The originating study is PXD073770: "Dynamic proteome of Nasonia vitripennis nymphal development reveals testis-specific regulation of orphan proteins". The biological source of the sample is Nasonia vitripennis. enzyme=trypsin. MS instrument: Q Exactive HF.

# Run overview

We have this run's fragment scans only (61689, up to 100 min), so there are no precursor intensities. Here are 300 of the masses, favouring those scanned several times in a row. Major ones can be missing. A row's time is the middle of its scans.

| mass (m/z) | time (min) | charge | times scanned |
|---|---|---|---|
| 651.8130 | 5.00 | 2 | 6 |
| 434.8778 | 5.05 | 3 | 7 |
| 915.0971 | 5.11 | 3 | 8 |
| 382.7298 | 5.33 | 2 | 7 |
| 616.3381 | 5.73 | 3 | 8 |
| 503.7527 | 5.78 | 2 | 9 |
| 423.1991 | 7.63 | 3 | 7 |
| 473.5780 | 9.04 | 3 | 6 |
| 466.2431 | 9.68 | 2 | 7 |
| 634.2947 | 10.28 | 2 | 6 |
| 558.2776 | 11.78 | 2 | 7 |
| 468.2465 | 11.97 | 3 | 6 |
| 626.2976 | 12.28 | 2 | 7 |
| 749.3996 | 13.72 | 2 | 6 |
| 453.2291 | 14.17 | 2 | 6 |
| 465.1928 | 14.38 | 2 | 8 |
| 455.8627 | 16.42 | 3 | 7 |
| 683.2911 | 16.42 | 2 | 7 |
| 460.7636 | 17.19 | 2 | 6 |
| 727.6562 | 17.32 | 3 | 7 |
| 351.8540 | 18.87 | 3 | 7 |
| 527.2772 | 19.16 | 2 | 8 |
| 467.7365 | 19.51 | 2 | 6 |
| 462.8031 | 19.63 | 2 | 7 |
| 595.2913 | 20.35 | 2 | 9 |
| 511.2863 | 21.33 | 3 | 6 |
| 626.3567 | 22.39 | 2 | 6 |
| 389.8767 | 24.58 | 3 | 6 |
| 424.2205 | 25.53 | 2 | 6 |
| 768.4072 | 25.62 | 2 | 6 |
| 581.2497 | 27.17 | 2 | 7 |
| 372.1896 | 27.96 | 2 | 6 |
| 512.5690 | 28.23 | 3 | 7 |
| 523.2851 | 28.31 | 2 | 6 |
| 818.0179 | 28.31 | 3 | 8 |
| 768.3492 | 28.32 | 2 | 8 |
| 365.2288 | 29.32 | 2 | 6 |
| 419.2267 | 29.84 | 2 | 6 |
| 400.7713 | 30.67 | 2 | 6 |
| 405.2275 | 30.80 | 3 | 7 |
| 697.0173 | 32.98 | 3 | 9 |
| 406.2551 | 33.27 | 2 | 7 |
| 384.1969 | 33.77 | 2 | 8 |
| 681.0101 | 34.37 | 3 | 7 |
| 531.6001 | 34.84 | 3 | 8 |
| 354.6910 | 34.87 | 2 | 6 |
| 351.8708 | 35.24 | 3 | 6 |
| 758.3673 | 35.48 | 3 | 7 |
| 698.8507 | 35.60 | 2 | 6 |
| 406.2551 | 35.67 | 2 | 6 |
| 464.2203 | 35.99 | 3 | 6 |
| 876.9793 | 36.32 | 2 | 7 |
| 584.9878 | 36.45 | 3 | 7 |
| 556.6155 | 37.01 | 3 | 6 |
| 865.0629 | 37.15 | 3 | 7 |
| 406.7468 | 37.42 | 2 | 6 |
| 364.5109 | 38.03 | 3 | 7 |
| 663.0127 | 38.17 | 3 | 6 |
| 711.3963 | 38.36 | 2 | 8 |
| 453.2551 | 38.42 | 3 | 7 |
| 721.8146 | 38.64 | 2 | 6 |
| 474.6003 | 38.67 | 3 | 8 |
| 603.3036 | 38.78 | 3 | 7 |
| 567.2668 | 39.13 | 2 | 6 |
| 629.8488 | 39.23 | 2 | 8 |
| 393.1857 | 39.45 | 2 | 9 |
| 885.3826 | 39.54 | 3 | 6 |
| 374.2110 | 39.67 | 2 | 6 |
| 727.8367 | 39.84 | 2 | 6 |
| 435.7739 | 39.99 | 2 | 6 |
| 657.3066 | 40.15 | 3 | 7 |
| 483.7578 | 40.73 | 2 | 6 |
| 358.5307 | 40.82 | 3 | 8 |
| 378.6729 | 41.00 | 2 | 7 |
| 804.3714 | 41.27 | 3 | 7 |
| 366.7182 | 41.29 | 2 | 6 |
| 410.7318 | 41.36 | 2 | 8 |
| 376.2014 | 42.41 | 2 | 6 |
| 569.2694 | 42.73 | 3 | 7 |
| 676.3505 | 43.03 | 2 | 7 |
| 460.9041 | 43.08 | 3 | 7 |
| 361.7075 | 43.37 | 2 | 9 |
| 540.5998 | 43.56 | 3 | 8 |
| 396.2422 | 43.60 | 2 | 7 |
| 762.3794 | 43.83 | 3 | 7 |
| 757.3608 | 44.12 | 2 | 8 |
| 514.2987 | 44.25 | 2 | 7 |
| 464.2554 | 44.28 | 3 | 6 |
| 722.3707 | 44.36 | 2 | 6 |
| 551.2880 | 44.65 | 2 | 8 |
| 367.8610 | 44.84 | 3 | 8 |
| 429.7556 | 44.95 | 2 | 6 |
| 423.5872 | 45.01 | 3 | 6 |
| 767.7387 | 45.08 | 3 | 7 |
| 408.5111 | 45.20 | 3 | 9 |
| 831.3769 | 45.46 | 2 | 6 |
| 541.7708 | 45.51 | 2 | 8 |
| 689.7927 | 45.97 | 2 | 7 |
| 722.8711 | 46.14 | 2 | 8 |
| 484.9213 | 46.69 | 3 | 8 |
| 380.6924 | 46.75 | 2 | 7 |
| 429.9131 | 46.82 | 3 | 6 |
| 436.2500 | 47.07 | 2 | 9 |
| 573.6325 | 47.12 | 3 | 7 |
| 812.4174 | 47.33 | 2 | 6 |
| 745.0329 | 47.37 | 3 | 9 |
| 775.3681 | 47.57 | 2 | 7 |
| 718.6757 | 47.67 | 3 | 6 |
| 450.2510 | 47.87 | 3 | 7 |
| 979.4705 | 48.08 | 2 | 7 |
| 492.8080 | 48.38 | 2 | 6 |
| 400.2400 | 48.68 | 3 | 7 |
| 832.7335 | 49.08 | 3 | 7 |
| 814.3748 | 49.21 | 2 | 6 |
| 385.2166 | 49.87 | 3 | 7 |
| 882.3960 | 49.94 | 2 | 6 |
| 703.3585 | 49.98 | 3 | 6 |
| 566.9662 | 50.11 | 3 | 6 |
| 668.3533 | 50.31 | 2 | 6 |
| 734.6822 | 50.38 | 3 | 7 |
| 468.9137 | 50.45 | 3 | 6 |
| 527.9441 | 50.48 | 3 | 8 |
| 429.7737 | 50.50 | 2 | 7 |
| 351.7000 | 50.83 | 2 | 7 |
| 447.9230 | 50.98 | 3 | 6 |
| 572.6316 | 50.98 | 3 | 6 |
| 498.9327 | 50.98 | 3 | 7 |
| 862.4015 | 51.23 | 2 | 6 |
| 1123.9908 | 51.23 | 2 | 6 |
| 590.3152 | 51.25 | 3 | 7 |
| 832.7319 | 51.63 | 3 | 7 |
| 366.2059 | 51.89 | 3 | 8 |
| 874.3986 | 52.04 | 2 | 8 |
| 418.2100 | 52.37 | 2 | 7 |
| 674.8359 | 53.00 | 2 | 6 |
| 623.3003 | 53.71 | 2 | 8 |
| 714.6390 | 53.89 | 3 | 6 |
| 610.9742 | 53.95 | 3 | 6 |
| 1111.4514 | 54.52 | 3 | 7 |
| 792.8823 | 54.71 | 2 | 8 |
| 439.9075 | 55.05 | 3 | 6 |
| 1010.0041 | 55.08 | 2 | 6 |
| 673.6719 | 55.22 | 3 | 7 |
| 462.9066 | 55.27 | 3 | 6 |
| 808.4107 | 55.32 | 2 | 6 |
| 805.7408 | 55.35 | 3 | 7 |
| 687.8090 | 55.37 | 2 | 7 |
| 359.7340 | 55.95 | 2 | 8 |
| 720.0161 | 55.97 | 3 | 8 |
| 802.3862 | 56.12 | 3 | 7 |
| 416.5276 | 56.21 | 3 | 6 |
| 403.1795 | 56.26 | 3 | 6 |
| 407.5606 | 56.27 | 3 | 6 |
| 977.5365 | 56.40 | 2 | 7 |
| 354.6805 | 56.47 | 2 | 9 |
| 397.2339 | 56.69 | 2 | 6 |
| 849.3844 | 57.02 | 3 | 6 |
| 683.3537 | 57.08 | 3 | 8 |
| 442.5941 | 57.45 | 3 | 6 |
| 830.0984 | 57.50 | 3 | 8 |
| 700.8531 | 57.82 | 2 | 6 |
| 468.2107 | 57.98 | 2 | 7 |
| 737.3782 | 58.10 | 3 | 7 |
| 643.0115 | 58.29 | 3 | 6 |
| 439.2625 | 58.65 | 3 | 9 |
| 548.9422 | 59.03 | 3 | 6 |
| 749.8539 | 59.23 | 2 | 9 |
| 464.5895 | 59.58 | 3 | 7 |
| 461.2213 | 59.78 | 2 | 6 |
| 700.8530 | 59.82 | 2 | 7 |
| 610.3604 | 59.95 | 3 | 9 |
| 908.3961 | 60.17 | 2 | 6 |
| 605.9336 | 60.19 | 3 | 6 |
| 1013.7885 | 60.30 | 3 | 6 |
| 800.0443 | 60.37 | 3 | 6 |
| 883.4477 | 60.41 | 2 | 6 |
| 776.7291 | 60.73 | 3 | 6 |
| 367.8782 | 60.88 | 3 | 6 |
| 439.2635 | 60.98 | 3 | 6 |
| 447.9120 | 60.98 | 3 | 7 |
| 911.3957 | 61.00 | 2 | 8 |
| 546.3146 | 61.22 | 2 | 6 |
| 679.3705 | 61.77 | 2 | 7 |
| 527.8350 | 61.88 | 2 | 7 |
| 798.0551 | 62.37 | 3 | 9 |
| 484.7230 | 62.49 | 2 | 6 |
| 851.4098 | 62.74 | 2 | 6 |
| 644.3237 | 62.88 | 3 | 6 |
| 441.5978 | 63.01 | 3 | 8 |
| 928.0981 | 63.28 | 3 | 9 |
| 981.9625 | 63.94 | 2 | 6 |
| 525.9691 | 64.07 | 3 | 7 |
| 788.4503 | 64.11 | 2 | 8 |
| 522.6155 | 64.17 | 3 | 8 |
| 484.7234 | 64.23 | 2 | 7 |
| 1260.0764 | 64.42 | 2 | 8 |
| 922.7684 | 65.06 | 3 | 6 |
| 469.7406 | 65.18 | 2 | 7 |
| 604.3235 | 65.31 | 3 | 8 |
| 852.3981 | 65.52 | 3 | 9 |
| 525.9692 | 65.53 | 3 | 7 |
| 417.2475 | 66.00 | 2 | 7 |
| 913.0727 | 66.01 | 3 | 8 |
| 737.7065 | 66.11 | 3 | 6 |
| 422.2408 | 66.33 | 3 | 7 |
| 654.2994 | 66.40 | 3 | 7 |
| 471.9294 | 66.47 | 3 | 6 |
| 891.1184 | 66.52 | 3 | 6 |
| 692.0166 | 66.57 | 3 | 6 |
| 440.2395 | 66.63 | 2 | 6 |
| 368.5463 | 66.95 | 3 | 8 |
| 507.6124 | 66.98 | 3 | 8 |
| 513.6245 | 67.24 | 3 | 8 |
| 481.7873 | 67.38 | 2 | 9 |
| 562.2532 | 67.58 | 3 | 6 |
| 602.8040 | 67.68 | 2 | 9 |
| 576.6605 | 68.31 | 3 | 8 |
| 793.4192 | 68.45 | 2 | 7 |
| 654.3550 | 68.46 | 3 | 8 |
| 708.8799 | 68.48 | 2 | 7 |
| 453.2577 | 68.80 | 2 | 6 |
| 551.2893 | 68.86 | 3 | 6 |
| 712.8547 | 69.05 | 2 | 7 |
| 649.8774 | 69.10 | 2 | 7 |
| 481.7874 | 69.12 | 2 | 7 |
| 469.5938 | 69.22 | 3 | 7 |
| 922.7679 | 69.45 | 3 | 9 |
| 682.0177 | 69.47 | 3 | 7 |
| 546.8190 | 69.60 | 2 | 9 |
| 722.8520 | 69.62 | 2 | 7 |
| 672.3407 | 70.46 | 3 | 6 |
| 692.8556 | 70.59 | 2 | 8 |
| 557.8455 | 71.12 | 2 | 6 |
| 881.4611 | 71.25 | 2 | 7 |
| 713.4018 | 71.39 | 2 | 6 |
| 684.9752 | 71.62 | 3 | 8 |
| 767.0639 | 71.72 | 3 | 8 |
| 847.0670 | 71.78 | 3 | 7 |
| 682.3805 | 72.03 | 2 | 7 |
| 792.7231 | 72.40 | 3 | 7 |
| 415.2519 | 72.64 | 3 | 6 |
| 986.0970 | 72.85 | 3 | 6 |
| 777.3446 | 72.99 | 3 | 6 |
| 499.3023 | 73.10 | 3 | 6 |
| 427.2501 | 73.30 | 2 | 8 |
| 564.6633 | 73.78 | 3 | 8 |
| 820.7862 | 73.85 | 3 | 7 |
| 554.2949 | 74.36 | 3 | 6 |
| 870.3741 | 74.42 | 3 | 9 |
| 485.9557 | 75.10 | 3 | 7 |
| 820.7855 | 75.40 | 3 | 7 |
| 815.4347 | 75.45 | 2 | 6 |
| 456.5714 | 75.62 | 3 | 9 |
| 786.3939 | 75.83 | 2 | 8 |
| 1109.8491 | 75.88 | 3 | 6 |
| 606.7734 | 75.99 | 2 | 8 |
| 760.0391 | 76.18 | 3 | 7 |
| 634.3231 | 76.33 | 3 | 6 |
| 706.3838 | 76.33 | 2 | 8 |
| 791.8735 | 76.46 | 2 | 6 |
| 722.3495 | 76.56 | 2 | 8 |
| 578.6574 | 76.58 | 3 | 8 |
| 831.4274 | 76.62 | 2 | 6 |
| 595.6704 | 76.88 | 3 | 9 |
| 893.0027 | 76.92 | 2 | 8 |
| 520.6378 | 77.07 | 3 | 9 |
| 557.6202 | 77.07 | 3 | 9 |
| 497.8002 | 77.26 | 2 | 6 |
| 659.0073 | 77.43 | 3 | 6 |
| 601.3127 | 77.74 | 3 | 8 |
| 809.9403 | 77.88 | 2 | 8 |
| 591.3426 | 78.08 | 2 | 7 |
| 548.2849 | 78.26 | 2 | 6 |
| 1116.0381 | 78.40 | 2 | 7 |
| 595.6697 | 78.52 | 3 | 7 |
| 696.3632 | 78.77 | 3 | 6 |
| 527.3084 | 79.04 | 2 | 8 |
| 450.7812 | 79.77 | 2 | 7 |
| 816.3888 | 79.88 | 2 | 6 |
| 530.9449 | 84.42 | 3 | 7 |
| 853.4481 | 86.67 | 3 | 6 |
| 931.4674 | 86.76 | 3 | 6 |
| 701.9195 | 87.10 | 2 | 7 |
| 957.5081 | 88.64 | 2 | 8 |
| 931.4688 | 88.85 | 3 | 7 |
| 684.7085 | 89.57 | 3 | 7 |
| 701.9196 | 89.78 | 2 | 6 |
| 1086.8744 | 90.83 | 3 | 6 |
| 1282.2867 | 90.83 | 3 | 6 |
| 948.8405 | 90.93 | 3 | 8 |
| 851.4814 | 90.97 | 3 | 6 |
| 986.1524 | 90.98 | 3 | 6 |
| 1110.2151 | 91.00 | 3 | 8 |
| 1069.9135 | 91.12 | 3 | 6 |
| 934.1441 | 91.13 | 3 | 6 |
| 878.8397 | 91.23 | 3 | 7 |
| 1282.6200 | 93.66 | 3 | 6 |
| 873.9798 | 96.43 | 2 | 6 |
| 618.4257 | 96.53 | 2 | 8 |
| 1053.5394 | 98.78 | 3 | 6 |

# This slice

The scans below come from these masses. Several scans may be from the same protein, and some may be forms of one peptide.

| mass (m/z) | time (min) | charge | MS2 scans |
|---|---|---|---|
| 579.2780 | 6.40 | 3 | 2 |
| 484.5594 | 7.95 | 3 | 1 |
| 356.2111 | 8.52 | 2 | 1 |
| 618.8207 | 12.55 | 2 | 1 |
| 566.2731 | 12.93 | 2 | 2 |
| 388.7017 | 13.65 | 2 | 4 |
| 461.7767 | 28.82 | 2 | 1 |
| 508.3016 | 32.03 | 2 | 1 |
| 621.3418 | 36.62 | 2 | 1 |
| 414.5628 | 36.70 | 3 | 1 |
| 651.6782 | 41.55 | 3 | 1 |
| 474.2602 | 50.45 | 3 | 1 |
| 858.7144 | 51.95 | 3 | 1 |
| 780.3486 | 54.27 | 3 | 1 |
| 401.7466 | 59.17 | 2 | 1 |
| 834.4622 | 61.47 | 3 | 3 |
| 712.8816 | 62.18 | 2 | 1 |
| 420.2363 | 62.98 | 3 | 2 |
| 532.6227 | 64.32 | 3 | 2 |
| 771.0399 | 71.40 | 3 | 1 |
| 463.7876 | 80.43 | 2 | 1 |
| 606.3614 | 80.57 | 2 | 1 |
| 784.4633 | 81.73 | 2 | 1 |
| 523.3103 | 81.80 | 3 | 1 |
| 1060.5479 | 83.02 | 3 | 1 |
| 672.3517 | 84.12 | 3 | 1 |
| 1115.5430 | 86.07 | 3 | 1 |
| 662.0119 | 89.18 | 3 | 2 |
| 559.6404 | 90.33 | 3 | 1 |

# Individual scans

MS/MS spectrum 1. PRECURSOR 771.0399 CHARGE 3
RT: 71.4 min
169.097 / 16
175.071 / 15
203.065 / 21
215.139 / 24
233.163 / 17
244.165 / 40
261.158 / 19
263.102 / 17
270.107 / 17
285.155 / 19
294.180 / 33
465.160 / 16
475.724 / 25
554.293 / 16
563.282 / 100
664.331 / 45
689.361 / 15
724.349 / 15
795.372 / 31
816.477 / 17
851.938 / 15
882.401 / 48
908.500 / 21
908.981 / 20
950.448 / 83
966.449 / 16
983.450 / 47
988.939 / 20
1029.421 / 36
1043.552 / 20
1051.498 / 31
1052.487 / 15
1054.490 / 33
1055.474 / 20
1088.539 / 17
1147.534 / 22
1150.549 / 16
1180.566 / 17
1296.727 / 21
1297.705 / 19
Ion assignments:
ion	m/z
y6+	724.349
y8+ +PE	950.448
y8++	475.724
y9+ +T	1051.498
y11++ +YL	664.331
b9+	1147.534
y16-NH3++	983.450
b8-H2O+	966.449
Top candidate: VTKDEYFTYLTPEGELYDK (90%)
Another precursor seems to contribute: SDFDFSSKDPMATSMTPGDFK, 3+, precursor 771.00. Ions: b2+ 203.065, y2+ 294.180, b4+ 465.160, y5+ 563.282, y7+ 795.372, y8+ 882.401, b9+ 1029.421, y10+ 1054.490

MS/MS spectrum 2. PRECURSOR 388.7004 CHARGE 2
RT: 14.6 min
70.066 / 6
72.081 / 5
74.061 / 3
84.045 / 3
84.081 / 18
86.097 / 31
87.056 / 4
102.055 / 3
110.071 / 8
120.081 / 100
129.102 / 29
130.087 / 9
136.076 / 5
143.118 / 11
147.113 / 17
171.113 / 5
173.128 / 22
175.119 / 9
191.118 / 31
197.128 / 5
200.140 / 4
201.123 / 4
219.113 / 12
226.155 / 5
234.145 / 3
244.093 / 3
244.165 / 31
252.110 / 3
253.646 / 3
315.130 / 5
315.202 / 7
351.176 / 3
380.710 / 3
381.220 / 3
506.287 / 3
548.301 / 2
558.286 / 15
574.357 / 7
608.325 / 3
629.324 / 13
Ion assignments:
ion	m/z
y1+ +K	147.113
y2+ +P	244.165
y3+ +A	315.202
y5+ +NE	558.286
y6+ +A	629.324
b2+ +FA	219.113
y1-H2O+	129.102
y1-NH3+	130.087
y2-H2O+	226.155
a2+	191.118
internal NE	244.093
internal ANE	315.130
P immonium	70.066
E-H2O immonium	84.045
K-NH3 immonium	84.081
N immonium	87.056
E immonium	102.055
F immonium	120.081
Top candidate: FANEAPK (99%)

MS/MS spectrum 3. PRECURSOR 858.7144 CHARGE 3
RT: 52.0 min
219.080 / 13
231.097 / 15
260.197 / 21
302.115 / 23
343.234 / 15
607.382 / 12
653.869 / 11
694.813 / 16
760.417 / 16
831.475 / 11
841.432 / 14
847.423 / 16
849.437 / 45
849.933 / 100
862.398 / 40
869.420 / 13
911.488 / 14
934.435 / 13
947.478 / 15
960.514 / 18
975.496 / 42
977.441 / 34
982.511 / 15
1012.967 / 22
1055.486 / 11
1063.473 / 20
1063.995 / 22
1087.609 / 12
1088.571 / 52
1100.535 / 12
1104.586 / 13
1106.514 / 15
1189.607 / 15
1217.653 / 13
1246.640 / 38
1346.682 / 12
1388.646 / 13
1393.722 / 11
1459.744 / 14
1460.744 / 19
Ion assignments:
ion	m/z
y2+ +IK	260.197
y5+ +YAI	607.382
y7+ +SH	831.475
y9+ +EQ	1088.571
y10+ +T	1189.607
y11+ +G	1246.640
y12+ +F	1393.722
y15++ +DDN	869.420
y17++ +SE	977.441
y18++ +A	1012.967
y19++ +T	1063.473
b2+ +MS	219.080
b3-H2O+	302.115
Top candidate: MSTETASEDDNFGTEQSHYAIIK (98%)

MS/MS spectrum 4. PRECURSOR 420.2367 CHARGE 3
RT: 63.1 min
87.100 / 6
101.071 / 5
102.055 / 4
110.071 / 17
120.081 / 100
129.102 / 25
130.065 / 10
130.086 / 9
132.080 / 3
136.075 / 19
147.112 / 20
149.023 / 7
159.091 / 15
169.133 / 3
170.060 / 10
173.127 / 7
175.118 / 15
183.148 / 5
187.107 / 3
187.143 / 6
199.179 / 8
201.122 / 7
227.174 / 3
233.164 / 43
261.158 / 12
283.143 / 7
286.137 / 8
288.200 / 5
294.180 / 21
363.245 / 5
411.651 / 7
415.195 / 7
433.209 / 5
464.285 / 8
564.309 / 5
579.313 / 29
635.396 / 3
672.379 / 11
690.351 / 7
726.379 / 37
Ion assignments:
ion	m/z
y1+ +K	147.112
y6+	672.379
y1-H2O+	129.102
y1-NH3+	130.086
y2-NH3+	201.122
H immonium	110.071
F immonium	120.081
W immonium	159.091
Top candidate: WSSLIFLHGAK (60%)

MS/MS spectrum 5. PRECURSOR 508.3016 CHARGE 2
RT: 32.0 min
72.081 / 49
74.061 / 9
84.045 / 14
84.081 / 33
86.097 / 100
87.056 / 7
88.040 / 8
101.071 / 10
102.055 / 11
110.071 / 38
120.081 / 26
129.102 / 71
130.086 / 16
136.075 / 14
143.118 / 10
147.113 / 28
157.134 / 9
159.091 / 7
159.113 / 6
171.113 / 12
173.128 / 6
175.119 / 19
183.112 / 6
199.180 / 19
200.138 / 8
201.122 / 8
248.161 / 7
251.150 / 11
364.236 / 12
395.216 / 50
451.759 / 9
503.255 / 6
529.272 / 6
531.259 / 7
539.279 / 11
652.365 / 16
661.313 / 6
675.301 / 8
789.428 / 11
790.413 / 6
Ion assignments:
ion	m/z
y1+ +K	147.113
y2+ +T	248.161
y4+ +YQ	539.279
y5+ +L	652.365
y6+ +H	789.428
y6++	395.216
y7++ +L	451.759
b3+ +LLH	364.236
y1-H2O+	129.102
y1-NH3+	130.086
a2+	199.180
internal LH	251.150
T immonium	74.061
Q-NH3 immonium	84.045
K-NH3 immonium	84.081
L/I immonium	86.097
Q immonium	101.071
H immonium	110.071
Y immonium	136.075
Top candidate: LLHLYQTK (99%)

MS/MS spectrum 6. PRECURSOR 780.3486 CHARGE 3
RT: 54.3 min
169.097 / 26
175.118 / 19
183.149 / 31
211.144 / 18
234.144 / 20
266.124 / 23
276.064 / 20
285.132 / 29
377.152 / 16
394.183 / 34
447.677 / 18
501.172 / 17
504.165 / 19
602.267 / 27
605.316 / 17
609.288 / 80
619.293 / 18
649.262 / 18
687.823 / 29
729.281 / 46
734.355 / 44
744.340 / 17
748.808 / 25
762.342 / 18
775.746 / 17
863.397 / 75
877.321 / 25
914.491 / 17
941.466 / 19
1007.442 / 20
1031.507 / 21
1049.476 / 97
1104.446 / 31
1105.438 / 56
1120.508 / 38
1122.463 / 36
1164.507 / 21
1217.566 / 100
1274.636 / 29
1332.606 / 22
Ion assignments:
ion	m/z
y2+ +SK	234.144
y5+ +EEL	605.316
y6+ +E	734.355
y7+ +E	863.397
y8+ +W	1049.476
y9+ +A	1120.508
y10+ +P	1217.566
y10++	609.288
y11+ +D	1332.606
b2+ +QH	266.124
b3+ +Q	394.183
b5+ +PQ	619.293
b7++ +C[+57.0215]D	447.677
b8+ +L	1007.442
b9+ +D	1122.463
b3-NH3+	377.152
b5-NH3+	602.267
b7-NH3+	877.321
b9-H2O+	1104.446
b9-NH3+	1105.438
internal PA	169.097
internal C[+57.0215]D	276.064
internal PQC[+57.0215]D	501.172
internal PQC[+57.0215]DLD	729.281
Top candidate: QHQPQC[+57.0215]DLDPAWEEEELSK (99%)

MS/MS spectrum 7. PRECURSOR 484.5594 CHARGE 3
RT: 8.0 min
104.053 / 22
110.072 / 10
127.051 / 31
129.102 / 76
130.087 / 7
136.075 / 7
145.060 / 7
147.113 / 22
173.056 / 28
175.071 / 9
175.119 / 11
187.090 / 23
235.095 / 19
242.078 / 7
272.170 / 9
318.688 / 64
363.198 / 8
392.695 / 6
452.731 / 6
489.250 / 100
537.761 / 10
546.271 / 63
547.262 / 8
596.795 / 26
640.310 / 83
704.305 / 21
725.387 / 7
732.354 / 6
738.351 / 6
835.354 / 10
Ion assignments:
ion	m/z
y1+ +R	175.119
y2+ +P	272.170
y5++ +ARH	318.688
y8++ +PED	489.250
y9++ +N	546.271
y10++ +T	596.795
y11++ +S	640.310
b2+ +GD	173.056
y9-NH3++	537.761
b3-H2O+	242.078
a2+	145.060
H immonium	110.072
Top candidate: GDSTNPEDARHPR (99%)

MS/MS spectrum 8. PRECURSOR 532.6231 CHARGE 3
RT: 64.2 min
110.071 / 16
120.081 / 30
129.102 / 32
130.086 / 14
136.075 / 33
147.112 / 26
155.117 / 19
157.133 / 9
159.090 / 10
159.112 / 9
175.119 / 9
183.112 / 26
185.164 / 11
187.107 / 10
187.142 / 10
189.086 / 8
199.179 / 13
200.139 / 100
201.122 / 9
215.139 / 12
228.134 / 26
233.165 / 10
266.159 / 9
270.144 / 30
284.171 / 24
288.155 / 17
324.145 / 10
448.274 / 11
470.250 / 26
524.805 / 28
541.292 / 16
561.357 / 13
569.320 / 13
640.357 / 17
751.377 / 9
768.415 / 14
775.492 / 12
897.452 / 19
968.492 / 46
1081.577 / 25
Ion assignments:
ion	m/z
y1+ +K	147.112
y2+ +H	284.171
y3+ +W	470.250
y4+ +V	569.320
y5+ +A	640.357
y6+ +Q	768.415
y7+ +E	897.452
y8+ +A	968.492
y9+ +I	1081.577
y9++	541.292
b2+ +NL	228.134
y1-H2O+	129.102
y1-NH3+	130.086
y2-H2O+	266.159
a2+	200.139
internal SV-CO	159.112
internal SV	187.107
internal LT-CO	187.142
internal TS	189.086
internal LT	215.139
internal TSV-H2O	270.144
internal TSV	288.155
internal WH	324.145
H immonium	110.071
W immonium	159.090
Top candidate: NLTSVIAEQAVWHK (99%)

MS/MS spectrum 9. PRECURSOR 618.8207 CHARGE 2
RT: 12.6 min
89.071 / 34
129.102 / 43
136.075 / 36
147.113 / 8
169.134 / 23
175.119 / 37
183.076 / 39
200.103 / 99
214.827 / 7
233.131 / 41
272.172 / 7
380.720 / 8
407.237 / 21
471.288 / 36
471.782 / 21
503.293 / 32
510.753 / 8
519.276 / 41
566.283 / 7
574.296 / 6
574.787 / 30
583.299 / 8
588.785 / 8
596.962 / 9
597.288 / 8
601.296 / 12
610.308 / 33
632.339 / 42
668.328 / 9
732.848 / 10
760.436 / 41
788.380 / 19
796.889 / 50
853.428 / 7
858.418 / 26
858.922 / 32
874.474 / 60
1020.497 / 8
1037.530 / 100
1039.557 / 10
Ion assignments:
ion	m/z
y1+ +R	175.119
y4+ +NTI	503.293
y5+ +E	632.339
y6+ +K	760.436
y6++	380.720
y7+ +N	874.474
y8+ +Y	1037.530
y8++	519.276
y9++ +Q	583.299
b2+ +AQ	200.103
y8-NH3+	1020.497
y8-NH3++	510.753
y9-H2O++	574.296
y9-NH3++	574.787
b2-NH3+	183.076
precursor-NH3++	610.308
Y immonium	136.075
Top candidate: AQYNKENTIR (99%)

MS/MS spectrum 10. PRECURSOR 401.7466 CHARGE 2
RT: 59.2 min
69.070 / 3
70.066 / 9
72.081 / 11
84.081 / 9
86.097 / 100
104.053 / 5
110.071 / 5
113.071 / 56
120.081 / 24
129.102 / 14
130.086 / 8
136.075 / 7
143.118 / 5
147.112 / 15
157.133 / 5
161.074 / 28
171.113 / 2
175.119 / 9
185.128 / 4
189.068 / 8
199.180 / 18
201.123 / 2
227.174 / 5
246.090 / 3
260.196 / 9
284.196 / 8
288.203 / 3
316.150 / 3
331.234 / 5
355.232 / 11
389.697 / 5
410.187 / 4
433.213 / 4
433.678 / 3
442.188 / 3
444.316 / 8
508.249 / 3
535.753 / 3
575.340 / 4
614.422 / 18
Ion assignments:
ion	m/z
y1+ +K	147.112
y2+ +L	260.196
y3+ +A	331.234
y4+ +L	444.316
y6+ +GI	614.422
b2+ +GM	189.068
b3+ +G	246.090
y1-H2O+	129.102
y1-NH3+	130.086
a2+	161.074
internal GI-CO	143.118
internal LA-CO	157.133
internal GI	171.113
internal LA	185.128
internal IL-CO	199.180
internal IL	227.174
internal GIL	284.196
internal GILA	355.232
K-NH3 immonium	84.081
L/I immonium	86.097
M immonium	104.053
Top candidate: GMGILALK (99%)

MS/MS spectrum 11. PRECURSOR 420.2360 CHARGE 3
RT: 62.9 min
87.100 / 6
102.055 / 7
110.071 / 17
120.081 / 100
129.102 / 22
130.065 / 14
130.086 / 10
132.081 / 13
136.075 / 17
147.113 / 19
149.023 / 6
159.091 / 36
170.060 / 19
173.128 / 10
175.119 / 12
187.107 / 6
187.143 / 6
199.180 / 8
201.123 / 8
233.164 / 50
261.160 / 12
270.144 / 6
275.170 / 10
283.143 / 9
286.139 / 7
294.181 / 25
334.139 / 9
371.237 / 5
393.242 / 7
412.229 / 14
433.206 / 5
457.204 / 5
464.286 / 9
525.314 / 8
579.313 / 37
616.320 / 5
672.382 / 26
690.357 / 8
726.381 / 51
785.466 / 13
Ion assignments:
ion	m/z
y1+ +K	147.113
y3+ +GA	275.170
y4+ +H	412.229
y5+ +L	525.314
y6+ +F	672.382
y7+ +I	785.466
y1-H2O+	129.102
y1-NH3+	130.086
y2-NH3+	201.123
internal IF-CO	233.164
internal IF	261.160
H immonium	110.071
F immonium	120.081
W immonium	159.091
Top candidate: WSSLIFLHGAK (99%)

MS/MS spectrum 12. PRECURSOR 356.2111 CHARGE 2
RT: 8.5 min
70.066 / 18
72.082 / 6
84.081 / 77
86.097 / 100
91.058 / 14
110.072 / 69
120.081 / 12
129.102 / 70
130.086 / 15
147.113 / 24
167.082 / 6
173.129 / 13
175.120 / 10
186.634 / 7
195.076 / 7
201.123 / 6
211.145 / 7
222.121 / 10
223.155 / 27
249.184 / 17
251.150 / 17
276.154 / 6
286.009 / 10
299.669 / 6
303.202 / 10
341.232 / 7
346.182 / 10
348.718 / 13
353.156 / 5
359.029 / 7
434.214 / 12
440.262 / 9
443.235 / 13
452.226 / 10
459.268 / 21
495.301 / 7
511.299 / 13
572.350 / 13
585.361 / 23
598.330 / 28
Ion assignments:
ion	m/z
y1+ +K	147.113
y3+ +GV	303.202
y4+ +H	440.262
y5+ +A	511.299
y6+ +S	598.330
y6++	299.669
b2+ +LS	201.123
y1-H2O+	129.102
y1-NH3+	130.086
a2+	173.129
internal SAHG	353.156
V immonium	72.082
K-NH3 immonium	84.081
L/I immonium	86.097
H immonium	110.072
Top candidate: LSAHGVK (99%)

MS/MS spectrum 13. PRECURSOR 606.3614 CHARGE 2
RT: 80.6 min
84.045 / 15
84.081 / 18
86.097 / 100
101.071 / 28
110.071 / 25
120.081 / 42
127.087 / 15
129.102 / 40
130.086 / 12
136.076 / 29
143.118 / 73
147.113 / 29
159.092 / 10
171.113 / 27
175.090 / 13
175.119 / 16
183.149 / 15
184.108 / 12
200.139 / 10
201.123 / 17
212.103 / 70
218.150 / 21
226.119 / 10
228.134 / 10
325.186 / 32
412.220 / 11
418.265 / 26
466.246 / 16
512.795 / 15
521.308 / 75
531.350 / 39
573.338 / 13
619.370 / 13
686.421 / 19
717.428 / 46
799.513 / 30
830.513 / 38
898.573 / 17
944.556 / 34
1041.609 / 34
Ion assignments:
ion	m/z
y1+ +K	147.113
y2+ +A	218.150
y4+ +SI	418.265
y5+ +L	531.350
y6+ +W	717.428
y7+ +L	830.513
y8+ +N	944.556
y9+ +P	1041.609
y9++	521.308
b2+ +AV	171.113
y1-H2O+	129.102
y1-NH3+	130.086
y2-H2O+	200.139
y2-NH3+	201.123
y9-NH3++	512.795
a2+	143.118
internal PN-CO	184.108
internal PN	212.103
internal NL	228.134
internal PNL	325.186
K-NH3 immonium	84.081
L/I immonium	86.097
W immonium	159.092
Top candidate: AVPNLWLSIAK (99%)

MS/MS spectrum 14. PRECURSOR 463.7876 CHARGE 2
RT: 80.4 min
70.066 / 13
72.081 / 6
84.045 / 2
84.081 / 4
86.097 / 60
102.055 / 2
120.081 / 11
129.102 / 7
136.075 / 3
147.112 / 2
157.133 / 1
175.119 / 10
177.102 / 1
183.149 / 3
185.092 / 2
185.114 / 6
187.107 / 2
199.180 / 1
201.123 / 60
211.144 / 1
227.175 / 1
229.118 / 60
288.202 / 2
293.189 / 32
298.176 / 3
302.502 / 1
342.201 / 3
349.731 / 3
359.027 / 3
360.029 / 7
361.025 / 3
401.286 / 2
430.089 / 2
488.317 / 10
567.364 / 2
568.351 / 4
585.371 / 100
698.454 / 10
Ion assignments:
ion	m/z
y1+ +R	175.119
y2+ +L	288.202
y3+ +I	401.286
y4+ +S	488.317
y5+ +P	585.371
y5++	293.189
y6+ +L	698.454
y6++	349.731
b2+ +DL	229.118
b3+ +L	342.201
y5-H2O+	567.364
a2+	201.123
internal LP-CO	183.149
internal PS	185.092
internal LL-CO	199.180
internal LP	211.144
internal LL	227.175
internal LPS	298.176
P immonium	70.066
L/I immonium	86.097
Top candidate: DLLPSILR (99%)

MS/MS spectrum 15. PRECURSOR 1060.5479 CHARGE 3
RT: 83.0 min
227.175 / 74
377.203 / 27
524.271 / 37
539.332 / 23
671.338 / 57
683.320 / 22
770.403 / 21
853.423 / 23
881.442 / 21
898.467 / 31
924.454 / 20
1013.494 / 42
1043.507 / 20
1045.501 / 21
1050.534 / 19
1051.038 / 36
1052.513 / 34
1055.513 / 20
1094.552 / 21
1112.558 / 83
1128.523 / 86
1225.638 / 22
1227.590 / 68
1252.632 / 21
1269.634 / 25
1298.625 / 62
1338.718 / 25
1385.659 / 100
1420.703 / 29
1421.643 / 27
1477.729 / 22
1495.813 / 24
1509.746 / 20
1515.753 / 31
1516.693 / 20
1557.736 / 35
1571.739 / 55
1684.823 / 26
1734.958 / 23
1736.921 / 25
Ion assignments:
ion	m/z
y3+ +TEK	377.203
y4+ +F	524.271
y5+ +F	671.338
y6+ +V	770.403
y7+ +Q	898.467
y8+ +D	1013.494
y9+ +D	1128.523
y10+ +V	1227.590
y11+ +A	1298.625
y12+ +S	1385.659
y13+ +W	1571.739
y14+ +L	1684.823
b2+ +LI	227.175
b14+	1495.813
y7-NH3+	881.442
Top candidate: LIITGQVENDKQGVLWSAVDDQVFFTEK (99%)

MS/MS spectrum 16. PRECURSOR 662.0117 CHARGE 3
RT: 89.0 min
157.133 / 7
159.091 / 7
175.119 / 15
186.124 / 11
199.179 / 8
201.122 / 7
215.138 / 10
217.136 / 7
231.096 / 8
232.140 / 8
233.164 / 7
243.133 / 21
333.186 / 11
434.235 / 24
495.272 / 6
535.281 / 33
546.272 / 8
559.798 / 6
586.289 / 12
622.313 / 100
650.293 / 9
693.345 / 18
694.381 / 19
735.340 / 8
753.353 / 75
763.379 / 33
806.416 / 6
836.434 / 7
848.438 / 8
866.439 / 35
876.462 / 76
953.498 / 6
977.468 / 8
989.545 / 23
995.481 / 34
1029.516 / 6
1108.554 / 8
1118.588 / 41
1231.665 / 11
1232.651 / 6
Ion assignments:
ion	m/z
y1+ +R	175.119
y2+ +G	232.140
y3+ +T	333.186
y4+ +T	434.235
y5+ +T	535.281
y6+ +S	622.313
y7+ +M	753.353
y8+ +L	866.439
y9+ +E	995.481
y10+ +I	1108.554
b5+	650.293
b6+ +L	763.379
b7+ +L	876.462
b8+ +I	989.545
b8++	495.272
b9+ +E	1118.588
b9++	559.798
b10+ +L	1231.665
y7-H2O+	735.340
y9-H2O+	977.468
y10-NH3++	546.272
internal IE-CO	215.138
internal IE	243.133
Top candidate: KQMFDLLIELMSTTTGR (99%)

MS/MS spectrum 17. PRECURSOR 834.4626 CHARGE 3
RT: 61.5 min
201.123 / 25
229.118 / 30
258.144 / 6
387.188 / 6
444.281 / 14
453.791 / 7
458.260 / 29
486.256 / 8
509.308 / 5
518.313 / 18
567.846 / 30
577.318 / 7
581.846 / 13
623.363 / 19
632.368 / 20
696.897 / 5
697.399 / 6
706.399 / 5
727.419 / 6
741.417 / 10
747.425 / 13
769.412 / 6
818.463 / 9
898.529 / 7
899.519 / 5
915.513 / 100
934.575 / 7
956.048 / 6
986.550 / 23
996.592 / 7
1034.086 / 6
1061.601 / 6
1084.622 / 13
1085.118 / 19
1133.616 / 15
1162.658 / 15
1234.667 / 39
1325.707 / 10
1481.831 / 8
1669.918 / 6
Ion assignments:
ion	m/z
y14++	769.412
b5+	623.363
b10+	1162.658
b10++	581.846
b11++ +T	632.368
Top candidate: LHKLMPEIISTAERTDIAPHVK as its M+2 isotope (35%)

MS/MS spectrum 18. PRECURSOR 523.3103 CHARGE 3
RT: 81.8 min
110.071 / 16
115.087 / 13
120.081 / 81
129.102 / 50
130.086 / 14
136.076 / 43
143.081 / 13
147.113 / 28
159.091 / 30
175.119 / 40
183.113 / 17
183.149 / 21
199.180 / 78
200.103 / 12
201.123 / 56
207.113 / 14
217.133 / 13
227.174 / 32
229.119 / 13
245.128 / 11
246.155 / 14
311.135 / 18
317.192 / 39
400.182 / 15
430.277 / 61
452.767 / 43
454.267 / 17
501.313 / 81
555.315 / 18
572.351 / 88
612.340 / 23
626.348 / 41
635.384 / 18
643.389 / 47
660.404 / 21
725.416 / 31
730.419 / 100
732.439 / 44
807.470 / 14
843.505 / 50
Ion assignments:
ion	m/z
y1+ +R	175.119
y2+ +A	246.155
y3+ +A	317.192
y4+ +L	430.277
y5+ +A	501.313
y6+ +A	572.351
y7+ +A	643.389
y8+ +S	730.419
y9+ +L	843.505
b2+ +LI	227.174
b5+ +EAQ	555.315
b6+ +A	626.348
b7+ +V	725.416
a2+	199.180
internal AA-CO	115.087
internal AA	143.081
internal LS-H2O	183.113
internal AQ	200.103
internal LS	201.123
internal EAQA	400.182
Top candidate: LIEAQAVLSAAALAAR (99%)

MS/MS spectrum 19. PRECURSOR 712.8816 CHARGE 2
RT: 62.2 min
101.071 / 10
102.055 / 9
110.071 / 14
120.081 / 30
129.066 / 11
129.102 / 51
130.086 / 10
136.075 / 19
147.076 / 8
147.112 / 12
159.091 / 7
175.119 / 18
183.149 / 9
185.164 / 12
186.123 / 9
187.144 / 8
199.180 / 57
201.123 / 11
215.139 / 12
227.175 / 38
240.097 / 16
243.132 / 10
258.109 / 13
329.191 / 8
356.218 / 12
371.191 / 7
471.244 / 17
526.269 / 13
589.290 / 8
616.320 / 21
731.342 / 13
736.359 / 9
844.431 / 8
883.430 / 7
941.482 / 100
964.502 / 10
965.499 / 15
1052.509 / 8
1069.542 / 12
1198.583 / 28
Ion assignments:
ion	m/z
y1+ +R	175.119
y3+ +GP	329.191
y5+ +TW	616.320
y6+ +D	731.342
y7+ +I	844.431
y8+ +P	941.482
y8++	471.244
y9+ +Q	1069.542
y10+ +E	1198.583
b2+ +II	227.175
b3+ +E	356.218
y9-NH3+	1052.509
y9-H2O++	526.269
a2+	199.180
internal IE-CO	215.139
internal EQ-H2O	240.097
internal IE	243.132
internal EQ	258.109
internal IEQ	371.191
Q immonium	101.071
E immonium	102.055
W immonium	159.091
Top candidate: IIEQPIDTWGPR (99%)

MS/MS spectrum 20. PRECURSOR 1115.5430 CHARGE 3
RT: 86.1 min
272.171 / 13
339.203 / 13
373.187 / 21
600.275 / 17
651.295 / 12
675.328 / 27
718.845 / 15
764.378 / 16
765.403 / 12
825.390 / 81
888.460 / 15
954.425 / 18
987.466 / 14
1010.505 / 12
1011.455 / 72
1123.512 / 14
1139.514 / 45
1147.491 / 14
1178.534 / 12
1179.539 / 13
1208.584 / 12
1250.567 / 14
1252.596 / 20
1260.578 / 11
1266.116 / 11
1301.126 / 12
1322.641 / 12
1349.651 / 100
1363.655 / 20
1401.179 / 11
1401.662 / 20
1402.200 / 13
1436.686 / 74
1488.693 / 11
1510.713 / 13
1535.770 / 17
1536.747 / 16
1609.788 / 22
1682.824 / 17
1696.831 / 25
Ion assignments:
ion	m/z
y10+	1322.641
y16++	987.466
y23++	1301.126
y25++ +SL	1401.179
b3+ +VIC[+57.0215]	373.187
Top candidate: VIC[+57.0215]GISLADGLSAIC[+57.0215]SGSFLYEQHSYNLLR as its M+1 isotope (60%)

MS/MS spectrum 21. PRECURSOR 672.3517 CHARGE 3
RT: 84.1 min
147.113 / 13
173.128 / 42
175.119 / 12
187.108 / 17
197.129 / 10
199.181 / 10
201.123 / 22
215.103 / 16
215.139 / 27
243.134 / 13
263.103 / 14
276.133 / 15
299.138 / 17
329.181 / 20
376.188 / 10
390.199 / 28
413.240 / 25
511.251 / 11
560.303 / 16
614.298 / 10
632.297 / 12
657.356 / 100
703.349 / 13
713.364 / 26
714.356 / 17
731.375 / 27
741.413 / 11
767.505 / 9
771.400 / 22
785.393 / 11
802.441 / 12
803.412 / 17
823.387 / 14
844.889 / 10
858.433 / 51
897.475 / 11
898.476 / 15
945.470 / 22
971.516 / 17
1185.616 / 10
Ion assignments:
ion	m/z
y1+ +K	147.113
y5+	560.303
y6+ +P	657.356
y6++	329.181
y7+ +N	771.400
y8+ +S	858.433
y9+ +L	971.516
y11+ +DV	1185.616
b2+ +EI	243.134
b3+ +F	390.199
b5+ +QN	632.297
b6+ +V	731.375
b8+ +VD	945.470
b5-H2O+	614.298
b6-H2O+	713.364
a2+	215.139
internal LS-CO	173.128
internal VD-CO	187.108
internal LS	201.123
internal VD	215.103
internal FQ	276.133
internal VVDV	413.240
internal PGINE	511.251
Top candidate: EIFQNVVDVLSNPGINEK (99%)

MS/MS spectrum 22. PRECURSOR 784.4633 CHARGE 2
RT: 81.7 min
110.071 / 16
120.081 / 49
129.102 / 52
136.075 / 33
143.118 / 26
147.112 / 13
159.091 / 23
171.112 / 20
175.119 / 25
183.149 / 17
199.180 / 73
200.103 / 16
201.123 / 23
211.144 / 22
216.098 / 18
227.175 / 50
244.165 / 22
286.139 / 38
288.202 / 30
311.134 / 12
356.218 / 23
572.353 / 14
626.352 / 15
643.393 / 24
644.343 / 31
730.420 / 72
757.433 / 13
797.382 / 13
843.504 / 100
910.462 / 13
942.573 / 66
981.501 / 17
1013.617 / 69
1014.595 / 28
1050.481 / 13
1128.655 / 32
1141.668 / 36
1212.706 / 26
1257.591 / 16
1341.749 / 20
Same neutral mass as scan 18, at another charge and at about the same time. Shared peaks include scan 18's b2+, b6+, y1+, y6+, y7+, y8+ and y9+.
Ion assignments:
ion	m/z
y1+ +R	175.119
y6+	572.353
y7+ +A	643.393
y8+ +S	730.420
y9+ +L	843.504
y10+ +V	942.573
y11+ +A	1013.617
y12+ +Q	1141.668
y13+ +A	1212.706
y14+ +E	1341.749
b2+ +LI	227.175
b3+ +E	356.218
b6+ +AQA	626.352
a2+	199.180
internal AV-CO	143.118
internal AV	171.112
internal AQ	200.103
internal LS	201.123
Top candidate: LIEAQAVLSAAALAAR (99%)

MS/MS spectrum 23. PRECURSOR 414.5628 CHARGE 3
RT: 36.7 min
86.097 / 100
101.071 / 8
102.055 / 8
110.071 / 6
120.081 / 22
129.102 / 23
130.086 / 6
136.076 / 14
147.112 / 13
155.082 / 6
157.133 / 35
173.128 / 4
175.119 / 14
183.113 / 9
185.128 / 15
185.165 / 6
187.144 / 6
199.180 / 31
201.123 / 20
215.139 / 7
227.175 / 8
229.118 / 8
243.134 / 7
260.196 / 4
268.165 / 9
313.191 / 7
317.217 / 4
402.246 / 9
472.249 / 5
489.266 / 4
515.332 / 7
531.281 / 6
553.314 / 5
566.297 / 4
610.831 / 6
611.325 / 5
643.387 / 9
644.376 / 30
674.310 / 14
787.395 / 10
Ion assignments:
ion	m/z
y1+ +K	147.112
y4+ +SHT	472.249
y6+ +SD	674.310
y7+ +L	787.395
b2+ +LI	227.175
y1-H2O+	129.102
y1-NH3+	130.086
a2+	199.180
L/I immonium	86.097
E immonium	102.055
H immonium	110.071
Top candidate: LIEVLSDSHTK (99%)

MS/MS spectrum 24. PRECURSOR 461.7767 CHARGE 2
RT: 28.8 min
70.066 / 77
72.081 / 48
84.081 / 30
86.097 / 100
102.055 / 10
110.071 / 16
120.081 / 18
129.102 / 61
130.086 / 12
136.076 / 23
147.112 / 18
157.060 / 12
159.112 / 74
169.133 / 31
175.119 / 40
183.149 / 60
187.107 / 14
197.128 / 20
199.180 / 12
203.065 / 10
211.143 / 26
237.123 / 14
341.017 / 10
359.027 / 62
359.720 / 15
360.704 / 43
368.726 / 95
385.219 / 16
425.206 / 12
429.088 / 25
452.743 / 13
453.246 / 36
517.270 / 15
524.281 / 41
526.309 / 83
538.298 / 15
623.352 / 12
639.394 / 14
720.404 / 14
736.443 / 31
Ion assignments:
ion	m/z
y1+ +R	175.119
y4+ +TLH	526.309
y5+ +I	639.394
y6+ +P	736.443
y6++	368.726
b2+ +SV	187.107
y6-H2O++	359.720
a2+	159.112
internal VP-CO	169.133
internal PI-CO	183.149
internal VP	197.128
internal PI	211.143
P immonium	70.066
V immonium	72.081
L/I immonium	86.097
H immonium	110.071
Top candidate: SVPITLHR (99%)

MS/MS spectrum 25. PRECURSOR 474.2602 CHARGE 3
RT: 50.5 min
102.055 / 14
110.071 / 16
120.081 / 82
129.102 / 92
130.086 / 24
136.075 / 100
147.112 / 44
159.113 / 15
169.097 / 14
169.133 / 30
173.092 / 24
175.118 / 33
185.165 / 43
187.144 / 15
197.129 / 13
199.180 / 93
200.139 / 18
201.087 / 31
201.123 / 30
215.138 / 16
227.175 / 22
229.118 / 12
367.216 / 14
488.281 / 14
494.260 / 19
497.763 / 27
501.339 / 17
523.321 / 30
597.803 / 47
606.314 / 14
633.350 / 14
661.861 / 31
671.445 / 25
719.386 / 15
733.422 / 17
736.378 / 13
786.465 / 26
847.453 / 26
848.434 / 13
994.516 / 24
Ion assignments:
ion	m/z
y1+ +K	147.112
y7+	847.453
y8+ +F	994.516
y8++	497.763
y10++ +AE	597.803
b2+ +LI	227.175
y1-H2O+	129.102
y1-NH3+	130.086
a2+	199.180
E immonium	102.055
F immonium	120.081
Top candidate: LIAEFTDKLNEK (90%)

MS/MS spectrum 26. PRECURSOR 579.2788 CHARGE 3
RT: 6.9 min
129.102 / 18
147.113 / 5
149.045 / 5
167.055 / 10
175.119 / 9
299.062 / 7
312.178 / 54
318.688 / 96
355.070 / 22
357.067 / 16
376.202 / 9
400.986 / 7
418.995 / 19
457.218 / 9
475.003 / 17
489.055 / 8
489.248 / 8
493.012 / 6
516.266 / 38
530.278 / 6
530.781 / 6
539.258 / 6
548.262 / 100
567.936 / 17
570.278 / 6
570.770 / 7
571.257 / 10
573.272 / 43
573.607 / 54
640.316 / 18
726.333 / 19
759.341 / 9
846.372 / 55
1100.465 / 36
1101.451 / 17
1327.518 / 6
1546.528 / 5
Against scan 7, the neutral mass is about 284.16 Da heavier. Shared peaks include scan 7's y1+, y5++, y8++ and y11++. Moved by the same mass: scan 7's b2+ to 457.218 (b4+ here).
Ion assignments:
ion	m/z
y1+ +R	175.119
y5++	318.688
y6++ +D	376.202
y8++ +PE	489.248
y11++ +STN	640.316
y13++ +GD	726.333
b4+	457.218
b7+ +STN	759.341
b10+ +PED	1100.465
precursor-H2O+++	573.272
precursor-NH3+++	573.607
Top candidate: QRGDSTNPEDARHPR (90%)

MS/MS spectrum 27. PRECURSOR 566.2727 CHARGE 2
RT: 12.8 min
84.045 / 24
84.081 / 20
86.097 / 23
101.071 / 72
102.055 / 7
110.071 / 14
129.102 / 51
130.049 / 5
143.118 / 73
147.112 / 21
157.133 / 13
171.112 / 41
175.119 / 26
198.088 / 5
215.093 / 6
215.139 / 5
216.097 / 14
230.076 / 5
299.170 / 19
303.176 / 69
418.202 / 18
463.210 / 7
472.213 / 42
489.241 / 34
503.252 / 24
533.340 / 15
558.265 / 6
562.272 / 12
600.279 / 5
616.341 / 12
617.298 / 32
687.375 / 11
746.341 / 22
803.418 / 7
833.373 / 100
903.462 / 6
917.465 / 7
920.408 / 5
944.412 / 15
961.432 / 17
Ion assignments:
ion	m/z
y1+ +R	175.119
y2+ +Q	303.176
y3+ +D	418.202
y4+ +A	489.241
y5+ +Q	617.298
y6+ +E	746.341
y7+ +S	833.373
y8+ +Q	961.432
b2+ +GL	171.112
b3+ +Q	299.170
y4-NH3+	472.213
y8-NH3+	944.412
a2+	143.118
internal QS-H2O	198.088
internal QS	216.097
E-H2O immonium	84.045
L/I immonium	86.097
Q immonium	101.071
E immonium	102.055
Top candidate: GLQSEQADQR (99%)

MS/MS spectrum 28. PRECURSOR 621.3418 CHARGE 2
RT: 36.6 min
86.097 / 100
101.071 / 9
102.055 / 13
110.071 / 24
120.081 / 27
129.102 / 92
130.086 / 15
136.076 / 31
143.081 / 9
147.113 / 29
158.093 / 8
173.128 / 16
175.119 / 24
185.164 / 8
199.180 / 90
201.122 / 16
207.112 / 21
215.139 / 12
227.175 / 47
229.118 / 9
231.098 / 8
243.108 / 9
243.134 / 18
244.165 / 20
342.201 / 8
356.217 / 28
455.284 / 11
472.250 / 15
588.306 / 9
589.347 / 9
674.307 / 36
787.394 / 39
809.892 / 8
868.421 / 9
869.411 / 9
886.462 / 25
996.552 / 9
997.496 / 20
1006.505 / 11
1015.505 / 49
The same neutral mass as scan 23, at another charge and at about the same time. Shared peaks include scan 23's b2+, y1+, y4+, y6+ and y7+.
Ion assignments:
ion	m/z
y1+ +K	147.113
y4+ +SHT	472.250
y6+ +SD	674.307
y7+ +L	787.394
y8+ +V	886.462
y9+ +E	1015.505
b2+ +LI	227.175
b3+ +E	356.217
b4+ +V	455.284
y1-H2O+	129.102
y1-NH3+	130.086
y9-H2O+	997.496
a2+	199.180
internal LS-CO	173.128
internal LS	201.122
internal IE-CO	215.139
internal EV	229.118
internal IE	243.134
internal IEV	342.201
L/I immonium	86.097
E immonium	102.055
H immonium	110.071
Top candidate: LIEVLSDSHTK (99%)

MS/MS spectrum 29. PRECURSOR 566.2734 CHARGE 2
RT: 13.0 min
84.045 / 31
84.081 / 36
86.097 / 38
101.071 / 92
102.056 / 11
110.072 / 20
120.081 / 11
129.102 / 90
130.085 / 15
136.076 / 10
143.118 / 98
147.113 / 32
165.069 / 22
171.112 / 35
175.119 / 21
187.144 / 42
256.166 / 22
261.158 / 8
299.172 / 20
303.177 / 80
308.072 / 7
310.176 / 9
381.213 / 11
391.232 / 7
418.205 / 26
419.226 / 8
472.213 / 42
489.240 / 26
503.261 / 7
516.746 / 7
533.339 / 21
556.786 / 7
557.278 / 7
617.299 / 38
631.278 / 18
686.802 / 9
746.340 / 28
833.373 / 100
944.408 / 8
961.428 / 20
The same precursor as scan 27 and at about the same time. Recurring here: scan 27's y1+, y2+, y3+, y4+, y5+, y6+, y7+ and y8+.
Ion assignments:
ion	m/z
y1+ +R	175.119
y2+ +Q	303.177
y3+ +D	418.205
y4+ +A	489.240
y5+ +Q	617.299
y6+ +E	746.340
y7+ +S	833.373
y8+ +Q	961.428
b2+ +GL	171.112
b3+ +Q	299.172
y4-NH3+	472.213
y8-NH3+	944.408
a2+	143.118
E-H2O immonium	84.045
L/I immonium	86.097
Q immonium	101.071
E immonium	102.056
Top candidate: GLQSEQADQR (99%)

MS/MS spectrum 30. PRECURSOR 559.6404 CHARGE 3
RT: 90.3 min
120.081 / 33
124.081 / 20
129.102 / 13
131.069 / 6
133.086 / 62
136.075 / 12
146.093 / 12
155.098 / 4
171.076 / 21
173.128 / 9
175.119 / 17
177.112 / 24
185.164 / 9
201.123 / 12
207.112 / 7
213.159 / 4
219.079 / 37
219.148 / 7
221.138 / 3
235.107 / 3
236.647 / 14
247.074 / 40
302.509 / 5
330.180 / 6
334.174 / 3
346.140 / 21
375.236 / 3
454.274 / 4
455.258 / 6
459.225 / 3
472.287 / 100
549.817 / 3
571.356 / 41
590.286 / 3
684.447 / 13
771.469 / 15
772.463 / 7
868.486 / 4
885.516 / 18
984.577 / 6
Ion assignments:
ion	m/z
y1+ +R	175.119
y3+ +TV	375.236
y4+ +P	472.287
y4++	236.647
y5+ +V	571.356
y6+ +L	684.447
y7+ +S	771.469
y8+ +N	885.516
y9+ +V	984.577
b2+ +DM	247.074
b3+ +V	346.140
b4+ +L	459.225
y4-H2O+	454.274
y4-NH3+	455.258
y8-NH3+	868.486
a2+	219.079
internal LS-CO	173.128
internal VL-CO	185.164
internal LS	201.123
internal SF-CO	207.112
internal VL	213.159
internal SF	235.107
internal SFV	334.174
F immonium	120.081
Top candidate: DMVLSFVNSLVPTVR (99%)

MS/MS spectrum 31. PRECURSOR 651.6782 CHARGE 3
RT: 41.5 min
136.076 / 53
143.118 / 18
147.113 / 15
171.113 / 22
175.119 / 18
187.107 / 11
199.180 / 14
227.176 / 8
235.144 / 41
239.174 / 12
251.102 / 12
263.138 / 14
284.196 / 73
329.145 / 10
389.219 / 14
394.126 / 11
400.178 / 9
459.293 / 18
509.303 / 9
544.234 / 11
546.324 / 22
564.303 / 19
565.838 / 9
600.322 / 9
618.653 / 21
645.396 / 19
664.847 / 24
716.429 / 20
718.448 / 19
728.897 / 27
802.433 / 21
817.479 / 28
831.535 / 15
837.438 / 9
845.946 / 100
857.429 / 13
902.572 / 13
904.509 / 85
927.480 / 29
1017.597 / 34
Ion assignments:
ion	m/z
y1+ +R	175.119
y9++	600.322
y10++ +E	664.847
y11++ +K	728.897
y12++ +F	802.433
y13++ +S	845.946
y13+++	564.303
y14++ +Y	927.480
y14+++	618.653
b2+ +VY	263.138
y13-NH3++	837.438
a2+	235.144
Y immonium	136.076
Top candidate: VYSFKEQQEELQLRR (99%)
Another precursor seems to contribute: GLLLSTAVSPSKK, 2+, precursor 650.90. Ions: y1+ 147.113, b2+ 171.113, b3+ 284.196, y4+ 459.293, y5+ 546.324, y6+ 645.396, y7+ 716.429, y8+ 817.479, y9+ 904.509, y10+ 1017.597

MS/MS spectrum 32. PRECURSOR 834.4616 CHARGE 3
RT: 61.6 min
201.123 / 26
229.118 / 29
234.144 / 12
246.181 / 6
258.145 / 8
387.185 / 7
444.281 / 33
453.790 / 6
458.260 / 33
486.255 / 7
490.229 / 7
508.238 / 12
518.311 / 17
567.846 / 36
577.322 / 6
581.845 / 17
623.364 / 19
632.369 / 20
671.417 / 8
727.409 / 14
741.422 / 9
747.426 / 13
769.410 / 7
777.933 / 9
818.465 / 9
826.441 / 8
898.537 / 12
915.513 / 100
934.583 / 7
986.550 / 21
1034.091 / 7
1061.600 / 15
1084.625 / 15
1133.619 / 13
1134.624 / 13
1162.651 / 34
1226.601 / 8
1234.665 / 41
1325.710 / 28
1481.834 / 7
Ion assignments:
ion	m/z
y2+ +VK	246.181
y14++	769.410
b5+	623.364
b10+	1162.651
b10++	581.845
b11++ +T	632.369
Top candidate: LHKLMPEIISTAERTDIAPHVK as its M+2 isotope (30%)

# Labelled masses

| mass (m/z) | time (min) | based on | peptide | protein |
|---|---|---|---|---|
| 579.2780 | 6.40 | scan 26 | QRGDSTNPEDARHPR | DAD domain-containing protein (A0A7M7M662) |
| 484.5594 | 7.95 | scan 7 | GDSTNPEDARHPR | DAD domain-containing protein (A0A7M7M662) |
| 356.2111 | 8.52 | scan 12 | LSAHGVK | DAD domain-containing protein (A0A7M7M662) |
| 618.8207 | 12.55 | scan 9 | AQYNKENTIR | DAD domain-containing protein (A0A7M7M662) |
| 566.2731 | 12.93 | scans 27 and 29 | GLQSEQADQR | DAD domain-containing protein (A0A7M7M662) |
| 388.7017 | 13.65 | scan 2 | FANEAPK | DAD domain-containing protein (A0A7M7M662) |
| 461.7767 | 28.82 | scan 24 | SVPITLHR | DAD domain-containing protein (A0A7M7M662) |
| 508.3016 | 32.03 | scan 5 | LLHLYQTK | DAD domain-containing protein (A0A7M7M662) |
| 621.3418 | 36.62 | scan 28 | LIEVLSDSHTK | DAD domain-containing protein (A0A7M7M662) |
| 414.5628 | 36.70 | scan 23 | LIEVLSDSHTK | DAD domain-containing protein (A0A7M7M662) |
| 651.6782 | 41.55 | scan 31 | VYSFKEQQEELQLRR | DAD domain-containing protein (A0A7M7M662) |
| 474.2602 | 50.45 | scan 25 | LIAEFTDKLNEK | DAD domain-containing protein (A0A7M7M662) |
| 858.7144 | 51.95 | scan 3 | MSTETASEDDNFGTEQSHYAIIK | DAD domain-containing protein (A0A7M7M662) |
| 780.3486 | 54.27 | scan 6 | QHQPQC[+57.0215]DLDPAWEEEELSK | DAD domain-containing protein (A0A7M7M662) |
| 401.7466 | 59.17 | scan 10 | GMGILALK | DAD domain-containing protein (A0A7M7M662) |
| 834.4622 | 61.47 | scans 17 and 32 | LHKLMPEIISTAERTDIAPHVK as its M+2 isotope (only a guess) | DAD domain-containing protein (A0A7M7M662), if the peptide is right |
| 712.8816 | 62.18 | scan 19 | IIEQPIDTWGPR | DAD domain-containing protein (A0A7M7M662) |
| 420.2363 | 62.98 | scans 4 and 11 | WSSLIFLHGAK | DAD domain-containing protein (A0A7M7M662) |
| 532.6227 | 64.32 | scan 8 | NLTSVIAEQAVWHK | DAD domain-containing protein (A0A7M7M662) |
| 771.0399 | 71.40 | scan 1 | VTKDEYFTYLTPEGELYDK | DAD domain-containing protein (A0A7M7M662) |
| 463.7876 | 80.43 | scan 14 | DLLPSILR | DAD domain-containing protein (A0A7M7M662) |
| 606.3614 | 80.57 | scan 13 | AVPNLWLSIAK | DAD domain-containing protein (A0A7M7M662) |
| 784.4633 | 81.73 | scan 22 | LIEAQAVLSAAALAAR | DAD domain-containing protein (A0A7M7M662) |
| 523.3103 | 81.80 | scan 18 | LIEAQAVLSAAALAAR | DAD domain-containing protein (A0A7M7M662) |
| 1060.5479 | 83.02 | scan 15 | LIITGQVENDKQGVLWSAVDDQVFFTEK | DAD domain-containing protein (A0A7M7M662) |
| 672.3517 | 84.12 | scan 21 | EIFQNVVDVLSNPGINEK | DAD domain-containing protein (A0A7M7M662) |
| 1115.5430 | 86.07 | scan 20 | VIC[+57.0215]GISLADGLSAIC[+57.0215]SGSFLYEQHSYNLLR as its M+1 isotope (uncertain) | DAD domain-containing protein (A0A7M7M662), if the peptide is right |
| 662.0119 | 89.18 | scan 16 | KQMFDLLIELMSTTTGR | DAD domain-containing protein (A0A7M7M662) |
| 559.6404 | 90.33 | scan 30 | DMVLSFVNSLVPTVR | DAD domain-containing protein (A0A7M7M662) |

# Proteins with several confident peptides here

- Scans 1, 2, 3, 5, 6, 7, 8, 9, 10, 11, 12, 13, 14, 15, 16, 18, 19, 21, 22, 23, 24, 25, 26, 27, 28, 29, 30 and 31: 25 peptides of DAD domain-containing protein (A0A7M7M662). These scans cover residues 27-44, 52-59, 87-100, 118-128, 141-156, 417-423, 499-526, 546-557, 675-685, 751-769, 792-806, 833-842, 876-883, 924-942, 1000-1014, 1019-1035, 1183-1190, 1204-1215, 1388-1395, 1471-1477, 1524-1534, 1834-1856, 1952-1961 and 1978-1992 of its 2655 residues. Scans 4, 17, 20 and 32 may belong here too.